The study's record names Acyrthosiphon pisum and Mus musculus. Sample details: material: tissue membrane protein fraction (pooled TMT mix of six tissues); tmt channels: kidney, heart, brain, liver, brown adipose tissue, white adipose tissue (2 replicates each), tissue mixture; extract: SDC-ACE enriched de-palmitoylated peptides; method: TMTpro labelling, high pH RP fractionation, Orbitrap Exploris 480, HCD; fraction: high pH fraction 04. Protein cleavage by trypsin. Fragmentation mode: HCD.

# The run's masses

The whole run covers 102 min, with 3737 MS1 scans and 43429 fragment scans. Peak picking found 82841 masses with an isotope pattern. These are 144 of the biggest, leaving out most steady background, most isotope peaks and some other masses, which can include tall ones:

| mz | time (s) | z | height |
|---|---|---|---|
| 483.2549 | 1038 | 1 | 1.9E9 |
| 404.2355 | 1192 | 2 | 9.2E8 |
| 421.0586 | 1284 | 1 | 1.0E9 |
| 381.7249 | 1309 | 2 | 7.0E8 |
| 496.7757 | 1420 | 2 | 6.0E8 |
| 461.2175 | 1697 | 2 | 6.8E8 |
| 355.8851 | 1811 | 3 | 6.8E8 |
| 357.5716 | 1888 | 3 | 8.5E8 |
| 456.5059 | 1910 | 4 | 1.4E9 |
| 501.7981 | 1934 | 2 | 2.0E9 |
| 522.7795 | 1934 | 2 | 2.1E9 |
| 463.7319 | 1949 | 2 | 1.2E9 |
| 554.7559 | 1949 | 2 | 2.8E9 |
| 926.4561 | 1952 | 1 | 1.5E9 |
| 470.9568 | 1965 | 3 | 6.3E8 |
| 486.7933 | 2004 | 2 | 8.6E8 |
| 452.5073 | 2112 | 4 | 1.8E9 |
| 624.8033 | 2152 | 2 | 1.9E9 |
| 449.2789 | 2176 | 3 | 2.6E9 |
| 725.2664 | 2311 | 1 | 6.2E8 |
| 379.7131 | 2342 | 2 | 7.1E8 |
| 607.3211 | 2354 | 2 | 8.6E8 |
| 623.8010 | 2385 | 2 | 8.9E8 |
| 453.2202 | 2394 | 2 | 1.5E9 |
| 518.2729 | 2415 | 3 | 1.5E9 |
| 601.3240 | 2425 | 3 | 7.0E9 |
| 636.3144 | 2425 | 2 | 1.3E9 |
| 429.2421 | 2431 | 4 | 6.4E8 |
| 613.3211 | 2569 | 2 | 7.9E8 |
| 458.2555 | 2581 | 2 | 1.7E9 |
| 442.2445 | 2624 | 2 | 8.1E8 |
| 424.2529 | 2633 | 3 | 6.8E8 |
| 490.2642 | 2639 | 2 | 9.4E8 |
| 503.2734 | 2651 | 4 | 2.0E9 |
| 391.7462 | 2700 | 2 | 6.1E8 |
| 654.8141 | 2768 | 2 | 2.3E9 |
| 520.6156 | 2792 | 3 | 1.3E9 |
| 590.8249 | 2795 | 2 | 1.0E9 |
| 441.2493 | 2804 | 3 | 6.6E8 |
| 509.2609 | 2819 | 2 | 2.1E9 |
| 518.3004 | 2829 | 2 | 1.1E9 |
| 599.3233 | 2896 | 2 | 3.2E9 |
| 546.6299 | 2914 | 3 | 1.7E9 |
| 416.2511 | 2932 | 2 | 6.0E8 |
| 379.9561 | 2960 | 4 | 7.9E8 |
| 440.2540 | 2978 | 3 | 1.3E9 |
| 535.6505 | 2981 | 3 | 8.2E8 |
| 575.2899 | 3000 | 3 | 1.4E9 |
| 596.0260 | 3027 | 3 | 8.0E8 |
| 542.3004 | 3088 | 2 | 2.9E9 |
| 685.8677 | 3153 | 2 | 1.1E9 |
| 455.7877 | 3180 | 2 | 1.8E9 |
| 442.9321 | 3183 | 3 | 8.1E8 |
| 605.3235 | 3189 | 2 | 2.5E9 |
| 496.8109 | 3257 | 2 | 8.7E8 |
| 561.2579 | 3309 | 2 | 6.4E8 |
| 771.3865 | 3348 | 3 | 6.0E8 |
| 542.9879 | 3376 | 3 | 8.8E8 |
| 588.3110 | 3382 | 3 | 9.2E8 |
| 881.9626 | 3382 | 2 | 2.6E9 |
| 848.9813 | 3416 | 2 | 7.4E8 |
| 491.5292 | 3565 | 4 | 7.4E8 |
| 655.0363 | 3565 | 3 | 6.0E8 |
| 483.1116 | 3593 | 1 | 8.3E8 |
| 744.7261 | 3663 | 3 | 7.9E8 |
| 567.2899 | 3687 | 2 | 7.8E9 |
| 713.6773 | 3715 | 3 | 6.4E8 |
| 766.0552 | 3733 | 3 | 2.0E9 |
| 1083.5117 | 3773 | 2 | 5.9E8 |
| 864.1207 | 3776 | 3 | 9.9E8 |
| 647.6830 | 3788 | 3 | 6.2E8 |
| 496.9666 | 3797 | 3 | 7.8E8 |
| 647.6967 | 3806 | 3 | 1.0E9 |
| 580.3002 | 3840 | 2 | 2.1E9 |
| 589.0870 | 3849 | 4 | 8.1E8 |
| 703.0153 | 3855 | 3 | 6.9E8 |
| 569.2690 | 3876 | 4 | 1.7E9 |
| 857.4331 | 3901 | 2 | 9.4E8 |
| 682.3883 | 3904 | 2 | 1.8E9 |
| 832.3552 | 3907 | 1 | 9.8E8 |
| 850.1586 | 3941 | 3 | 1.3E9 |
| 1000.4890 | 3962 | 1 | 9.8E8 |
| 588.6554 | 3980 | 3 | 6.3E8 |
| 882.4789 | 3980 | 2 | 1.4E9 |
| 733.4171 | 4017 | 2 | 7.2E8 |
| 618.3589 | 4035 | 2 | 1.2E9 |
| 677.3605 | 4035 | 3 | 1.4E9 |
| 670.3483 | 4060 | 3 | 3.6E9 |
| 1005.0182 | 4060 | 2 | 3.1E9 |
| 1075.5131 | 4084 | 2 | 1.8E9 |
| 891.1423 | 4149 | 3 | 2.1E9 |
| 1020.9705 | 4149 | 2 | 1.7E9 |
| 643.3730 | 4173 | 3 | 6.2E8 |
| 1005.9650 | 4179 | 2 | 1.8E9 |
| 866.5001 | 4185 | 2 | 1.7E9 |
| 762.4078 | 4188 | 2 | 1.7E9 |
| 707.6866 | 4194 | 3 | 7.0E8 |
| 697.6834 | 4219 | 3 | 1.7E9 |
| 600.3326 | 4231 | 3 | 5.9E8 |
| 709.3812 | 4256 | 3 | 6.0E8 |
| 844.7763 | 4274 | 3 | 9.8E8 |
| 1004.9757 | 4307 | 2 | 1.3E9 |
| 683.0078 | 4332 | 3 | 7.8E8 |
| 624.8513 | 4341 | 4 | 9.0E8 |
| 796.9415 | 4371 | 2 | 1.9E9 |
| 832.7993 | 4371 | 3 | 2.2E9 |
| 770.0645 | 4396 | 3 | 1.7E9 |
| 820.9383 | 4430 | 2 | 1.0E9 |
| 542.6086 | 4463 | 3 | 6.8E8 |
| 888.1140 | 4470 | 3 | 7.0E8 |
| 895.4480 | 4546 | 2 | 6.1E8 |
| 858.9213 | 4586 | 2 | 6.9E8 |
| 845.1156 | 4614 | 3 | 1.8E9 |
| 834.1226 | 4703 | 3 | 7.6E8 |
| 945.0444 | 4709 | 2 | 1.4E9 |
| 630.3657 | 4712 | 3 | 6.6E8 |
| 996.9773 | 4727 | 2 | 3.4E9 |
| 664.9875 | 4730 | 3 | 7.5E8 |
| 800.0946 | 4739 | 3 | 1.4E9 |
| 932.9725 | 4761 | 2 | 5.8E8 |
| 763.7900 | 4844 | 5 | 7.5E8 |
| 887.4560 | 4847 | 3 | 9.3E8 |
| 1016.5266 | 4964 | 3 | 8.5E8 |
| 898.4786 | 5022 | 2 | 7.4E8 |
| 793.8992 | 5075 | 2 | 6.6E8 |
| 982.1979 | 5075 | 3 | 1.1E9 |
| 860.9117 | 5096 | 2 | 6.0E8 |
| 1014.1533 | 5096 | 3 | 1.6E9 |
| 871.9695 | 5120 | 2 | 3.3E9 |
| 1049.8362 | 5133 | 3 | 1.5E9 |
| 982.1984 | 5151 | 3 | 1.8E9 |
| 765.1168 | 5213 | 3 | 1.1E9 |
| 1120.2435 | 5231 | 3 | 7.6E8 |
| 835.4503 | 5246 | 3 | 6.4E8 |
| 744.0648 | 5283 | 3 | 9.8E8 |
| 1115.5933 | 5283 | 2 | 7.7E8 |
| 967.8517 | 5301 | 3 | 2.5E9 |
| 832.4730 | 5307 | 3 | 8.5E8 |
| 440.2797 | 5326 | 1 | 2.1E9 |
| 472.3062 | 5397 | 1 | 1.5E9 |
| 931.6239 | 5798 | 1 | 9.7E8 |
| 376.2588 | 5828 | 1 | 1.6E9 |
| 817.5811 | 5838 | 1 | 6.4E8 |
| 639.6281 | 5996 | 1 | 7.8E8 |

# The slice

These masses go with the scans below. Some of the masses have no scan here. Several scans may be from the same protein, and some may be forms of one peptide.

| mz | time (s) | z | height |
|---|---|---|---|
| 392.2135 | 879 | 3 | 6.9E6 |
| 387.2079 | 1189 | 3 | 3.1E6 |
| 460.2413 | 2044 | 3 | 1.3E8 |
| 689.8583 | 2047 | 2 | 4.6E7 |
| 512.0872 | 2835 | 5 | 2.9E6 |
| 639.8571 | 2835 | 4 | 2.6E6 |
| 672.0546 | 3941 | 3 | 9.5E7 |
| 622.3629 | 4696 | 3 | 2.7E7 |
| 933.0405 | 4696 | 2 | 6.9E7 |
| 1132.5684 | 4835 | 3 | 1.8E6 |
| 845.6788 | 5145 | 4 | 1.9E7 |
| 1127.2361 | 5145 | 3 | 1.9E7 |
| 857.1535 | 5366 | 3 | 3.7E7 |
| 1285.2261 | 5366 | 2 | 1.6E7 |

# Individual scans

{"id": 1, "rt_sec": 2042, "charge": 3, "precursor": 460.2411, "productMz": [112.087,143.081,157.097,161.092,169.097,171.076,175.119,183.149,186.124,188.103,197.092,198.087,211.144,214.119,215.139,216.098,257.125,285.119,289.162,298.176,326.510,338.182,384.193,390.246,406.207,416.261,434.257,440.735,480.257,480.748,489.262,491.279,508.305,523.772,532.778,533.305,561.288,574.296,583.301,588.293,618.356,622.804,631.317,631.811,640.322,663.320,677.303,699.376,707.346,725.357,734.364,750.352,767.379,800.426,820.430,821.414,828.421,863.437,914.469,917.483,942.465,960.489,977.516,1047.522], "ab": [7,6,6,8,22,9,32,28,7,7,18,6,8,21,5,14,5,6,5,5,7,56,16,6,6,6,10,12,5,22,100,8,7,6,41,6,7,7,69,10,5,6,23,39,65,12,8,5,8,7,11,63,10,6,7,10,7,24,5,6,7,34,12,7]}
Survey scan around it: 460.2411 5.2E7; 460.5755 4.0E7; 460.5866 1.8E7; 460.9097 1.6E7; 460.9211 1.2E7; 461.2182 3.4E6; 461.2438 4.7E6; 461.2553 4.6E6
Candidate: VNTSPISGREYR
ID confidence: very high, 99%
From: Titin (Ttn, A2ASS6)
Peak annotations: 489.26 is y8^2+, 583.30 is y10^2+, 640.32 is y11^2+, 750.35 is y6-NH3, 338.18 is y2, 532.78 is y9^2+, 631.81 is y11-NH3^2+, 960.49 is y8-NH3, 175.12 is y1, 183.15 is internal-PI-CO, 863.44 is y7-NH3, 631.32 is y11-H2O^2+, 480.75 is y8-NH3^2+, 214.12 is b2, 197.09 is b2-NH3, 384.19 is y6^2+, 216.10 is internal-NT, 440.74 is y7^2+, 977.52 is y8, 663.32 is y5-NH3, 767.38 is y6, 211.14 is internal-PI, 1047.52 is y9-NH3, 574.30 is y10-H2O^2+, 188.10 is internal-NT-CO, 186.12 is a2, 112.09 is imm(R-NH3), 523.77 is y9-H2O^2+, 198.09 is internal-NT-H2O, 298.18 is internal-SPI, 480.26 is y8-H2O^2+

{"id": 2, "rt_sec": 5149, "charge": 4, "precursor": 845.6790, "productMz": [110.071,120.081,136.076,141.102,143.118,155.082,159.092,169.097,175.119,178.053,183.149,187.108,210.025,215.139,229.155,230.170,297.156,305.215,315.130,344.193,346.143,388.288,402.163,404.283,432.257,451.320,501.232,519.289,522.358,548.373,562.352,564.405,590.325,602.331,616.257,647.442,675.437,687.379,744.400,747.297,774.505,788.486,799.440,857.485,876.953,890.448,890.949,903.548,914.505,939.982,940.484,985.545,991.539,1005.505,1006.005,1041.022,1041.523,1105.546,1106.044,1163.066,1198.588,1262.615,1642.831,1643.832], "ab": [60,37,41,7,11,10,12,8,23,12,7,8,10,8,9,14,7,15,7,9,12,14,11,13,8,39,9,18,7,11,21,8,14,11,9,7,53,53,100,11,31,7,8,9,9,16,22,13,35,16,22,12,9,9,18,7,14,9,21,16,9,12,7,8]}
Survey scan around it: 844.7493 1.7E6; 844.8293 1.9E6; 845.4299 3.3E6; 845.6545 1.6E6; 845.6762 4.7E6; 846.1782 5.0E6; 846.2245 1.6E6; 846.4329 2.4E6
Candidate: (tmtpro)-VTGLVEGNEYEFHVMAENAAGIGPASGISR
ID confidence: very high, 99%
From: Titin (Ttn, A2ASS6)
Peak annotations: 744.40 is y8, 110.07 is imm(H), 687.38 is y7, 675.44 is b4, 136.08 is imm(Y), 120.08 is imm(F), 914.51 is y10, 774.51 is b5, 175.12 is y1, 940.48 is b14^2+ isotope, 890.95 is b13^2+ isotope, 562.35 is b3, 1106.04 is b17^2+ isotope, 519.29 is y5, 1006.01 is b15^2+ isotope, 890.45 is b13^2+, 939.98 is b14^2+, 305.22 is cleaved tag, 590.33 is y6, 1041.52 is b16^2+ isotope, 404.28 is b1, 903.55 is b6, 985.55 is y11, 155.08 is internal-GP, 1005.51 is b15^2+, 344.19 is y7^2+, 857.49 is y9, 1105.55 is b17^2+, 432.26 is y4, 1643.83 is b12 isotope, 169.10 is internal-PA, 141.10 is internal-PA-CO, 1041.02 is b16^2+, 647.44 is a4, 315.13 is internal-AEN, 1642.83 is b12

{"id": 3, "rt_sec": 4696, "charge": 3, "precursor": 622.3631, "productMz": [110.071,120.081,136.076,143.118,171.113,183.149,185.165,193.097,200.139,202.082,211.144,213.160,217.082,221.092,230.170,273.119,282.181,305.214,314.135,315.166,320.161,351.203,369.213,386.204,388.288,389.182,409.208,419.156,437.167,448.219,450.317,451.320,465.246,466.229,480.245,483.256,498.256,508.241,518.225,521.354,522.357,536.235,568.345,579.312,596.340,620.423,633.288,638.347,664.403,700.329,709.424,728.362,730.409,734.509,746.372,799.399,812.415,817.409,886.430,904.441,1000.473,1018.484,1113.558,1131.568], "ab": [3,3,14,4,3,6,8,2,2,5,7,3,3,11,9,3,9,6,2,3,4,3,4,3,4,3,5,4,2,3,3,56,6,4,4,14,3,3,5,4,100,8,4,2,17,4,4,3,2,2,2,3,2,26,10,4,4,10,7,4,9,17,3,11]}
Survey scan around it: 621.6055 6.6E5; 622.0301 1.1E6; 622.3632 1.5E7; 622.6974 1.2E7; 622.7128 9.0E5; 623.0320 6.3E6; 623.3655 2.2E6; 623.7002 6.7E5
Candidate: YGVSEPLASNIIVAK(tmtpro)
ID confidence: very high, 99%
From: Titin (Ttn, A2ASS6)
Peak annotations: 522.36 is y2, 451.32 is y1, 734.51 is y4, 596.34 is internal-PLASNI, 1018.48 is b10, 136.08 is imm(Y), 483.26 is internal-PLASN, 1131.57 is b11, 221.09 is b2, 746.37 is b7, 817.41 is b8, 1000.47 is b10-H2O, 282.18 is internal-PLA, 185.17 is internal-IV-CO, 536.24 is b5, 886.43 is b9-H2O, 211.14 is internal-PL, 183.15 is internal-PL-CO, 305.21 is cleaved tag, 202.08 is internal-SN, 518.23 is b5-H2O, 904.44 is b9, 799.40 is b8-H2O, 143.12 is internal-VA-CO, 320.16 is b3, 633.29 is b6, 369.21 is internal-PLAS, 213.16 is internal-IV, 315.17 is internal-SNI, 728.36 is b7-H2O, 1113.56 is b11-H2O, 508.24 is a5, 273.12 is internal-ASN, 386.20 is internal-LASN, 217.08 is internal-SE, 389.18 is b4-H2O, 171.11 is internal-VA, 314.14 is internal-SEP, 193.10 is a2

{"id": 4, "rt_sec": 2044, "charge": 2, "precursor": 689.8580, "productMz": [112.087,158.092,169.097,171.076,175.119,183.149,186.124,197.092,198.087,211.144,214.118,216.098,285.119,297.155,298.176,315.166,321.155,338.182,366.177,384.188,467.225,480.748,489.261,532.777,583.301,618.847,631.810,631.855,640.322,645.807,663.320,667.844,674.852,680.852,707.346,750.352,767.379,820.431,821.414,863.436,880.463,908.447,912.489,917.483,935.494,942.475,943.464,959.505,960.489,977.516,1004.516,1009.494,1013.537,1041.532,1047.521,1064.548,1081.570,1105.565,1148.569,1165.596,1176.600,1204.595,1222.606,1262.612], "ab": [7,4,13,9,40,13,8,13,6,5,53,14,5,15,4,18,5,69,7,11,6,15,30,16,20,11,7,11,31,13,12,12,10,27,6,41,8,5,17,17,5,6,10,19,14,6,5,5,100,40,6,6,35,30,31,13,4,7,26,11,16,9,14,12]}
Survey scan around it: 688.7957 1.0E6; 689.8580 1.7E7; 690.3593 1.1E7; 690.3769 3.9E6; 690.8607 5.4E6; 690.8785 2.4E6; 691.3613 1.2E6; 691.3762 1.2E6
Same neutral mass as scan 1, in a different charge state and at about the same time. The peaks in common include that scan's y1, y2, y6, y8, y8^2+, y9^2+, y10^2+ and y11^2+.
Candidate: VNTSPISGREYR
ID confidence: very high, 99%
From: Titin (Ttn, A2ASS6)
Peak annotations: 960.49 is y8-NH3, 338.18 is y2, 214.12 is b2, 750.35 is y6-NH3, 175.12 is y1, 977.52 is y8, 1013.54 is a10, 640.32 is y11^2+, 1047.52 is y9-NH3, 1041.53 is b10, 489.26 is y8^2+, 680.85 is precursor-H2O^2+, 1148.57 is y10-NH3, 583.30 is y10^2+, 315.17 is b3, 863.44 is y7-NH3, 532.78 is y9^2+, 1176.60 is a11, 297.16 is b3-H2O, 480.75 is y8-NH3^2+, 216.10 is internal-NT, 183.15 is internal-PI-CO, 1064.55 is y9, 197.09 is b2-NH3, 663.32 is y5-NH3, 1262.61 is y11-NH3, 1165.60 is y10, 912.49 is b9, 1204.60 is b11, 767.38 is y6, 186.12 is a2, 631.81 is y11-NH3^2+, 112.09 is imm(R-NH3), 467.23 is y3, 198.09 is internal-NT-H2O, 321.16 is y2-NH3, 211.14 is internal-PI, 880.46 is y7, 959.51 is y8-H2O, 158.09 is y1-NH3, 298.18 is internal-SPI

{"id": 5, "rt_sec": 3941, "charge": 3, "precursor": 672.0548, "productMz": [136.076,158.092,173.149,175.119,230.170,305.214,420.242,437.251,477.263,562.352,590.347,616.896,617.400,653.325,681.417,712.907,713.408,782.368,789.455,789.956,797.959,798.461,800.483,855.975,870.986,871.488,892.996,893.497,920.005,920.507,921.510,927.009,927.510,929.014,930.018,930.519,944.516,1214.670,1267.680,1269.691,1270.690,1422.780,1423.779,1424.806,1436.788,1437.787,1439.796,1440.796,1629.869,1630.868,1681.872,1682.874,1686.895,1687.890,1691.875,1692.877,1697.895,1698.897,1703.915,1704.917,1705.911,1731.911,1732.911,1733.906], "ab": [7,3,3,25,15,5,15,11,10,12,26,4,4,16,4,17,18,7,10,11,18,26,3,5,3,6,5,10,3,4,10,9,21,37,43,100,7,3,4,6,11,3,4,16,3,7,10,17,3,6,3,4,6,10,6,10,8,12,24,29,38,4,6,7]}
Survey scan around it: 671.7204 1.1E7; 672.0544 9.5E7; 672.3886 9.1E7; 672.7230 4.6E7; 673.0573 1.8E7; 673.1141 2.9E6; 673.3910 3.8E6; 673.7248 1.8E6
Candidate: (tmtpro)-DGLPLK(tmtpro)ESEYVR
ID confidence: very high, 99%
From: Titin (Ttn, A2ASS6)
Peak annotations: 590.35 is b3, 798.46 is y11^2+ isotope, 175.12 is y1, 797.96 is y11^2+, 713.41 is y9^2+ isotope, 712.91 is y9^2+, 1424.81 is y9, 653.33 is y5, 420.24 is b1, 562.35 is a3, 789.96 is b9^2+ isotope, 437.25 is y3, 477.26 is b2, 789.46 is b9^2+, 136.08 is imm(Y), 782.37 is y6, 871.49 is b10^2+ isotope, 305.21 is cleaved tag, 617.40 is b6^2+ isotope, 681.42 is b7^2+, 616.90 is b6^2+, 800.48 is b5, 870.99 is b10^2+, 1214.67 is y7, 158.09 is y1-NH3

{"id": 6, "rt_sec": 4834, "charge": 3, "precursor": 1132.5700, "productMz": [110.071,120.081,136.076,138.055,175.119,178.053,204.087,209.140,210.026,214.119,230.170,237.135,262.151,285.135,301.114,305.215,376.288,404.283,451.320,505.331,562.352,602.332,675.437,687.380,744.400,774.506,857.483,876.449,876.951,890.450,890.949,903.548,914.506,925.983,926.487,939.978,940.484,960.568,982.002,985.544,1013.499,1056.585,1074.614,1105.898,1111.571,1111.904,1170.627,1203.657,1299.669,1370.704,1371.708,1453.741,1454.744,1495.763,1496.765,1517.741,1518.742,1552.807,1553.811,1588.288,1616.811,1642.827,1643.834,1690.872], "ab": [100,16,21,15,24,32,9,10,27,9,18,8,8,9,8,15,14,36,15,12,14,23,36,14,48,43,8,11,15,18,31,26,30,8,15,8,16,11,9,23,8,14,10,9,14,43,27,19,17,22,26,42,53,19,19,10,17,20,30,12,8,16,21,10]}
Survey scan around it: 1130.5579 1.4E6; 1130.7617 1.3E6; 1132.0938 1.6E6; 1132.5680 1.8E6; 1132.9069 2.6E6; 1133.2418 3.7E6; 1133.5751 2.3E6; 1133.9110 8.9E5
Relative to scan 2, the neutral mass is about 16.00 Da heavier. The peaks in common include that scan's b13^2+, b14^2+, y1, y7, y8, y9, y10 and y11. Moved by the same mass, divided by the ion's charge: scan 2's b15^2+ to 1013.50.
Candidate: (tmtpro)-VTGLVEGNEYEFHVM(ox)AENAAGIGPASGISR
ID confidence: very high, 99%
From: Titin (Ttn, A2ASS6)
Peak annotations: 110.07 is imm(H), 1454.74 is y16-CH4SO isotope, 744.40 is y8, 774.51 is b5, 1453.74 is y16-CH4SO, 404.28 is b1, 675.44 is b4, 890.95 is b13^2+ isotope, 1553.81 is y17-CH4SO isotope, 914.51 is y10, 1170.63 is y13, 903.55 is b6, 1371.71 is y15 isotope, 175.12 is y1, 985.54 is y11, 1370.70 is y15, 1643.83 is b12 isotope, 136.08 is imm(Y), 1552.81 is y17-CH4SO, 1496.77 is b11 isotope, 1203.66 is b9, 1495.76 is b11, 890.45 is b13^2+, 1299.67 is y14, 1518.74 is y16 isotope, 940.48 is b14^2+ isotope, 1642.83 is b12, 120.08 is imm(F), 305.22 is cleaved tag, 687.38 is y7, 562.35 is b3, 376.29 is a1, 1056.59 is y12, 505.33 is b2, 960.57 is b7, 1517.74 is y16, 209.14 is internal-HV-CO, 1074.61 is b8, 285.14 is internal-FH, 262.15 is y2, 1616.81 is y17, 857.48 is y9, 237.14 is internal-HV, 301.11 is internal-EGN, 1013.50 is b15^2+, 939.98 is b14^2+

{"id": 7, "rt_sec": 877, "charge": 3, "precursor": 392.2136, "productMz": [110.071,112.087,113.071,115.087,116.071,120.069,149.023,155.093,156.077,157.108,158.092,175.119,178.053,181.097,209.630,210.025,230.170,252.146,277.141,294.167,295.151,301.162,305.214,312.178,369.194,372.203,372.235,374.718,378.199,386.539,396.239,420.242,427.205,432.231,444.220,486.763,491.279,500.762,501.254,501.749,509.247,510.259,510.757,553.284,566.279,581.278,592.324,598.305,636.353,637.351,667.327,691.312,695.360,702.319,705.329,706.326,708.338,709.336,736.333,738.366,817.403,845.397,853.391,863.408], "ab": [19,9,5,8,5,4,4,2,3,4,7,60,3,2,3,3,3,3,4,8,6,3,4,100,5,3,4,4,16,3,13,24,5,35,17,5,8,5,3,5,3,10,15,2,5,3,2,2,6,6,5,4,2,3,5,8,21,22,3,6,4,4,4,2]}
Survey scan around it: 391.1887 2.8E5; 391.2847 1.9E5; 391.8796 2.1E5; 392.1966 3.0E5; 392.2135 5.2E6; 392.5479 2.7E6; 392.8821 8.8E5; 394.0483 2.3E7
Candidate: (tmtpro)-DATRDHR
ID confidence: high, 90%
From: Titin (Ttn, A2ASS6)
Peak annotations: 312.18 is y2, 175.12 is y1, 432.23 is b5^2+, 420.24 is b1, 110.07 is imm(H), 444.22 is internal-ATRD, 378.20 is y6^2+, 112.09 is imm(R-NH3), 294.17 is y2-H2O, 491.28 is b2, 158.09 is y1-NH3, 295.15 is y2-NH3, 738.37 is y6-NH3, 667.33 is y5-NH3, 369.19 is y6-H2O^2+, 427.21 is y3, 500.76 is b6^2+, 566.28 is y4-NH3, 157.11 is y1-H2O, 374.72 is b4^2+, 305.21 is cleaved tag, 386.54 is precursor-NH3^3+, 592.32 is b3

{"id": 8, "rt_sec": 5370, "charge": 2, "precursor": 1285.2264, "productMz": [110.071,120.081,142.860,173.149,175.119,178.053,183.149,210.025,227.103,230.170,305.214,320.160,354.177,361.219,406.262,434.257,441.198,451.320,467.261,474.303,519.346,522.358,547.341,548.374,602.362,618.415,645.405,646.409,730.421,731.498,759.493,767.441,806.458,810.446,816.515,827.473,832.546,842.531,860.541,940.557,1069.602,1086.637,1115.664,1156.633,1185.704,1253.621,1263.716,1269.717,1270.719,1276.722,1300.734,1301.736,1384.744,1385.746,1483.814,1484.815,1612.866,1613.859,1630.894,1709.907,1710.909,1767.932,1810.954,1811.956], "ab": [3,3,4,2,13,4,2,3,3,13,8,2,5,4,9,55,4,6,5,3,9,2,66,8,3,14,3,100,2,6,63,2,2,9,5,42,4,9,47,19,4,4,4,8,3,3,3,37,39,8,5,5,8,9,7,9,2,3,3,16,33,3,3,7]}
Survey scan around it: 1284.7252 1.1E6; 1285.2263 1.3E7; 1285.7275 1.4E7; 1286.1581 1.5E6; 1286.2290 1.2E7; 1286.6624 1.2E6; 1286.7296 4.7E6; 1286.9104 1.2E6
Candidate: (tmtpro)-ELVITPEVDLSEIPGAQISVR
ID confidence: very high, 99%
From: Titin (Ttn, A2ASS6)
Peak annotations: 646.41 is b3, 547.34 is b2, 759.49 is b4, 434.26 is b1, 860.54 is b5, 827.47 is y8, 1270.72 is y12 isotope, 1269.72 is y12, 940.56 is y9, 1709.91 is y16, 618.42 is a3, 175.12 is y1, 1385.75 is y13 isotope, 810.45 is y8-NH3, 842.53 is b5-H2O, 519.35 is a2, 1484.82 is y14 isotope, 406.26 is a1, 1384.74 is y13, 1156.63 is y11, 305.21 is cleaved tag, 1276.72 is precursor-NH3^2+, 1811.96 is y17 isotope, 1483.81 is y14, 731.50 is a4, 354.18 is internal-PGAQ, 467.26 is internal-PGAQI, 1301.74 is b9 isotope, 1300.73 is b9, 441.20 is internal-PEVD, 1086.64 is b7, 1069.60 is y10, 361.22 is y3, 832.55 is a5, 1810.95 is y17, 227.10 is internal-PE, 1185.70 is b8, 1613.86 is y15 isotope, 602.36 is y5, 474.30 is y4, 1612.87 is y15, 730.42 is y7

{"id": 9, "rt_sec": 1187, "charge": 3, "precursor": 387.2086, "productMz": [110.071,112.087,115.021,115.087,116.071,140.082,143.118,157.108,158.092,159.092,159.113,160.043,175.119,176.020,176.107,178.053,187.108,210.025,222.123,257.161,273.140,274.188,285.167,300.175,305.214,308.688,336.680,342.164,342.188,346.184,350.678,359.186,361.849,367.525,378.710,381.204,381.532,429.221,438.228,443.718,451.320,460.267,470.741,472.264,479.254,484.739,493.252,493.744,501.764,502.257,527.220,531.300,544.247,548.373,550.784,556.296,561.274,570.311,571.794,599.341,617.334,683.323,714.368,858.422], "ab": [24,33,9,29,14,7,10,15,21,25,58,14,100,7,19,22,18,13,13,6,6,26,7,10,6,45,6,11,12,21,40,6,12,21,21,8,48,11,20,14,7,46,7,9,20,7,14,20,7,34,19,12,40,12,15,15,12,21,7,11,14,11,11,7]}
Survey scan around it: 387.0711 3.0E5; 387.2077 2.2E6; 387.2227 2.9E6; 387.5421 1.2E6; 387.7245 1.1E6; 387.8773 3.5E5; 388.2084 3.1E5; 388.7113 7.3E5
Candidate: RQGSDRWVR
ID confidence: very high, 99%
From: Titin (Ttn, A2ASS6)
Peak annotations: 175.12 is y1, 381.53 is precursor-NH3^3+, 460.27 is y3, 308.69 is y4^2+, 544.25 is b5, 350.68 is b6^2+, 502.26 is y8^2+, 112.09 is imm(R-NH3), 274.19 is y2, 159.09 is imm(W), 158.09 is y1-NH3, 493.74 is y8-NH3^2+, 438.23 is y7^2+, 527.22 is b5-NH3, 157.11 is y1-H2O, 493.25 is b8^2+, 443.72 is b7^2+, 222.12 is y3-NH3^2+, 342.19 is b3, 683.32 is b6-NH3, 599.34 is y4-NH3, 429.22 is b4, 714.37 is y5-NH3, 342.16 is b6-NH3^2+, 300.18 is y4-NH3^2+, 381.20 is precursor-H2O^3+, 285.17 is b2, 484.74 is b8-NH3^2+, 858.42 is y7-NH3, 257.16 is y2-NH3

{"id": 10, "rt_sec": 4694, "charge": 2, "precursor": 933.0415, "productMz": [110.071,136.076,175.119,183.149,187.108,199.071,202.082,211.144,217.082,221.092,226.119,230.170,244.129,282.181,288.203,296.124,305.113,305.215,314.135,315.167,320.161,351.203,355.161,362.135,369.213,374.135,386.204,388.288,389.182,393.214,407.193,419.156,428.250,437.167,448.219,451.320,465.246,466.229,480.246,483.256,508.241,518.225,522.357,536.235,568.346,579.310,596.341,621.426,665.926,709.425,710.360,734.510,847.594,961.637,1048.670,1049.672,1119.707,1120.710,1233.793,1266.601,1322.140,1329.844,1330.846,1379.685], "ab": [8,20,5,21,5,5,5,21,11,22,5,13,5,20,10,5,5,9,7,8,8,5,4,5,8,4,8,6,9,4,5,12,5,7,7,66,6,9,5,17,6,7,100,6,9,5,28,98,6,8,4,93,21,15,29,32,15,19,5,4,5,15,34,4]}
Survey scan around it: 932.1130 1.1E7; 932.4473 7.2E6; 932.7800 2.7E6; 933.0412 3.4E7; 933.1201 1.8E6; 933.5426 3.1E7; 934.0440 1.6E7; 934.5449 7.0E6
The same neutral mass as scan 3, at another charge and at about the same time. Recurring here: scan 3's b2, b3, b5, y1, y2 and y4.
Candidate: YGVSEPLASNIIVAK(tmtpro)
ID confidence: very high, 99%
From: Titin (Ttn, A2ASS6)
Peak annotations: 522.36 is y2, 621.43 is y3, 734.51 is y4, 451.32 is y1, 1049.67 is y7 isotope, 1048.67 is y7, 596.34 is internal-PLASNI, 221.09 is b2, 211.14 is internal-PL, 847.59 is y5, 183.15 is internal-PL-CO, 136.08 is imm(Y), 282.18 is internal-PLA, 1120.71 is y8 isotope, 483.26 is internal-PLASN, 1119.71 is y8, 961.64 is y6, 1329.84 is y10, 217.08 is internal-SE, 389.18 is b4-H2O, 305.22 is cleaved tag, 315.17 is internal-SNI, 320.16 is b3, 369.21 is internal-PLAS, 386.20 is internal-LASN, 314.14 is internal-SEP, 518.23 is b5-H2O, 536.24 is b5, 508.24 is a5, 202.08 is internal-SN, 187.11 is internal-VS, 226.12 is internal-GVS-H2O, 244.13 is internal-GVS, 199.07 is internal-SE-H2O, 296.12 is internal-SEP-H2O, 407.19 is b4, 428.25 is internal-SNII

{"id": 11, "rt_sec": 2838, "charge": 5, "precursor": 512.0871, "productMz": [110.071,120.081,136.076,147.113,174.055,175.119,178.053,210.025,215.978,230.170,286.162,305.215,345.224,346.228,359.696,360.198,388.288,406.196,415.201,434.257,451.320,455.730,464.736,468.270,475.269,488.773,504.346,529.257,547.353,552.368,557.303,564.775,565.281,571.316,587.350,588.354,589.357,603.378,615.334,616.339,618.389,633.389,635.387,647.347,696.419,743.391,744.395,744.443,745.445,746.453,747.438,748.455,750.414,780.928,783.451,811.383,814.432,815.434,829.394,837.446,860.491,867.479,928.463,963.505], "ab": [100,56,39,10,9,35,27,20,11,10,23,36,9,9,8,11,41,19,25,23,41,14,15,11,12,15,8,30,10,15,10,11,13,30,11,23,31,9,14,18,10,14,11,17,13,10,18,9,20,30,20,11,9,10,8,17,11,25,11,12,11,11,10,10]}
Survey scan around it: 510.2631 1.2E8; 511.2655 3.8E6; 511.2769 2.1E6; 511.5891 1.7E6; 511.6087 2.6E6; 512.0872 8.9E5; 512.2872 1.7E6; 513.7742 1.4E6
Candidate: DHRGVYTVEAK(tmtpro)NVSGSTK(tmtpro)
ID confidence: very high, 99%
From: Titin (Ttn, A2ASS6)
Peak annotations: 110.07 is imm(H), 451.32 is y1, 136.08 is imm(Y), 305.22 is cleaved tag, 529.26 is b9^2+, 415.20 is b7^2+, 406.20 is b7-H2O^2+, 811.38 is b7-H2O, 464.74 is b8^2+, 552.37 is y2, 455.73 is b8-H2O^2+, 633.39 is internal-EAK(tmtpro), 696.42 is y4, 565.28 is b5, 564.78 is b10^2+, 829.39 is b7, 928.46 is b8, 618.39 is internal-AK(tmtpro)N, 780.93 is b11^2+, 783.45 is y5

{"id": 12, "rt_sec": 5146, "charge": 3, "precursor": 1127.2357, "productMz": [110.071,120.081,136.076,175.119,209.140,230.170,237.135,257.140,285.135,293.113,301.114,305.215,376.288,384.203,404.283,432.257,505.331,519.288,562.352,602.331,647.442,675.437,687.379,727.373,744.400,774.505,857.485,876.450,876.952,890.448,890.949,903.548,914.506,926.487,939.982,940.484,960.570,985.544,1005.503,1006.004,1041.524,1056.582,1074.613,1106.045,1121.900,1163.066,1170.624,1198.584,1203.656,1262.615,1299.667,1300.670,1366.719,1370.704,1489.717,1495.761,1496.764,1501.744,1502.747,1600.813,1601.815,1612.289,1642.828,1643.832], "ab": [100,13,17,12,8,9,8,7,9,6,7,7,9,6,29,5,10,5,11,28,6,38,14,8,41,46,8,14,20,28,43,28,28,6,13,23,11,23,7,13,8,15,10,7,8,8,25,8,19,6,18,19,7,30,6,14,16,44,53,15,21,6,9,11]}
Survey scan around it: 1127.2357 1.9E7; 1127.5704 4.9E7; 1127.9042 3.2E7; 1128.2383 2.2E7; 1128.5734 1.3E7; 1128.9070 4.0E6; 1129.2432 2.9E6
The same neutral mass as scan 2, at another charge and at about the same time. The peaks in common include scan 2's y1, y4, y5, y7, y8, y9, y10 and y11.
Candidate: (tmtpro)-VTGLVEGNEYEFHVMAENAAGIGPASGISR
ID confidence: very high, 99%
From: Titin (Ttn, A2ASS6)
Peak annotations: 110.07 is imm(H), 1502.75 is y16 isotope, 774.51 is b5, 1501.74 is y16, 890.95 is b13^2+ isotope, 744.40 is y8, 675.44 is b4, 1370.70 is y15, 404.28 is b1, 903.55 is b6, 914.51 is y10, 890.45 is b13^2+, 1170.62 is y13, 940.48 is b14^2+ isotope, 985.54 is y11, 1601.82 is y17 isotope, 1203.66 is b9, 1300.67 is y14 isotope, 1299.67 is y14, 136.08 is imm(Y), 1496.76 is b11 isotope, 1056.58 is y12, 1600.81 is y17, 1495.76 is b11, 687.38 is y7, 939.98 is b14^2+, 1006.00 is b15^2+ isotope, 120.08 is imm(F), 175.12 is y1, 1643.83 is b12 isotope, 960.57 is b7, 562.35 is b3, 1074.61 is b8, 505.33 is b2, 1642.83 is b12, 376.29 is a1, 285.14 is internal-FH, 857.49 is y9, 727.37 is y8-NH3, 209.14 is internal-HV-CO, 237.14 is internal-HV, 257.14 is internal-FH-CO, 301.11 is internal-EGN, 305.22 is cleaved tag, 1005.50 is b15^2+, 1366.72 is b10, 647.44 is a4, 293.11 is internal-EY, 384.20 is internal-FHV, 519.29 is y5, 432.26 is y4

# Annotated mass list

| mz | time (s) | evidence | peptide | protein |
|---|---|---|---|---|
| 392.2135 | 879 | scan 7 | (tmtpro)-DATRDHR | Ttn |
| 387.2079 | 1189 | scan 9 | RQGSDRWVR | Ttn |
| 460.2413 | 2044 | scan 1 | VNTSPISGREYR | Ttn |
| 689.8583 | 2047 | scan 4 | VNTSPISGREYR | Ttn |
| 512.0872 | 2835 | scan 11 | DHRGVYTVEAK(tmtpro)NVSGSTK(tmtpro) | Ttn |
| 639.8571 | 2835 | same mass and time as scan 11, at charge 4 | DHRGVYTVEAK(tmtpro)NVSGSTK(tmtpro) | Ttn |
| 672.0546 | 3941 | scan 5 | (tmtpro)-DGLPLK(tmtpro)ESEYVR | Ttn |
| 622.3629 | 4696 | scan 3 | YGVSEPLASNIIVAK(tmtpro) | Ttn |
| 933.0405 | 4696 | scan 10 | YGVSEPLASNIIVAK(tmtpro) | Ttn |
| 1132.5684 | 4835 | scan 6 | (tmtpro)-VTGLVEGNEYEFHVM(ox)AENAAGIGPASGISR | Ttn |
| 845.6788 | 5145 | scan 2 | (tmtpro)-VTGLVEGNEYEFHVMAENAAGIGPASGISR | Ttn |
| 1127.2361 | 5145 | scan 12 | (tmtpro)-VTGLVEGNEYEFHVMAENAAGIGPASGISR | Ttn |
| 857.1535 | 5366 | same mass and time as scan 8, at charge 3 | (tmtpro)-ELVITPEVDLSEIPGAQISVR | Ttn |
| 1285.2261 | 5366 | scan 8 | (tmtpro)-ELVITPEVDLSEIPGAQISVR | Ttn |

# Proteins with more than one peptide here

- Scans 1, 2, 3, 4, 5, 6, 7, 8, 9, 10, 11 and 12: 8 peptides of Titin (Ttn, A2ASS6). These scans cover residues 29345-29365, 29389-29400, 29526-29540, 29595-29606, 29683-29691, 29809-29830 and 30003-30032 of its 35213 residues.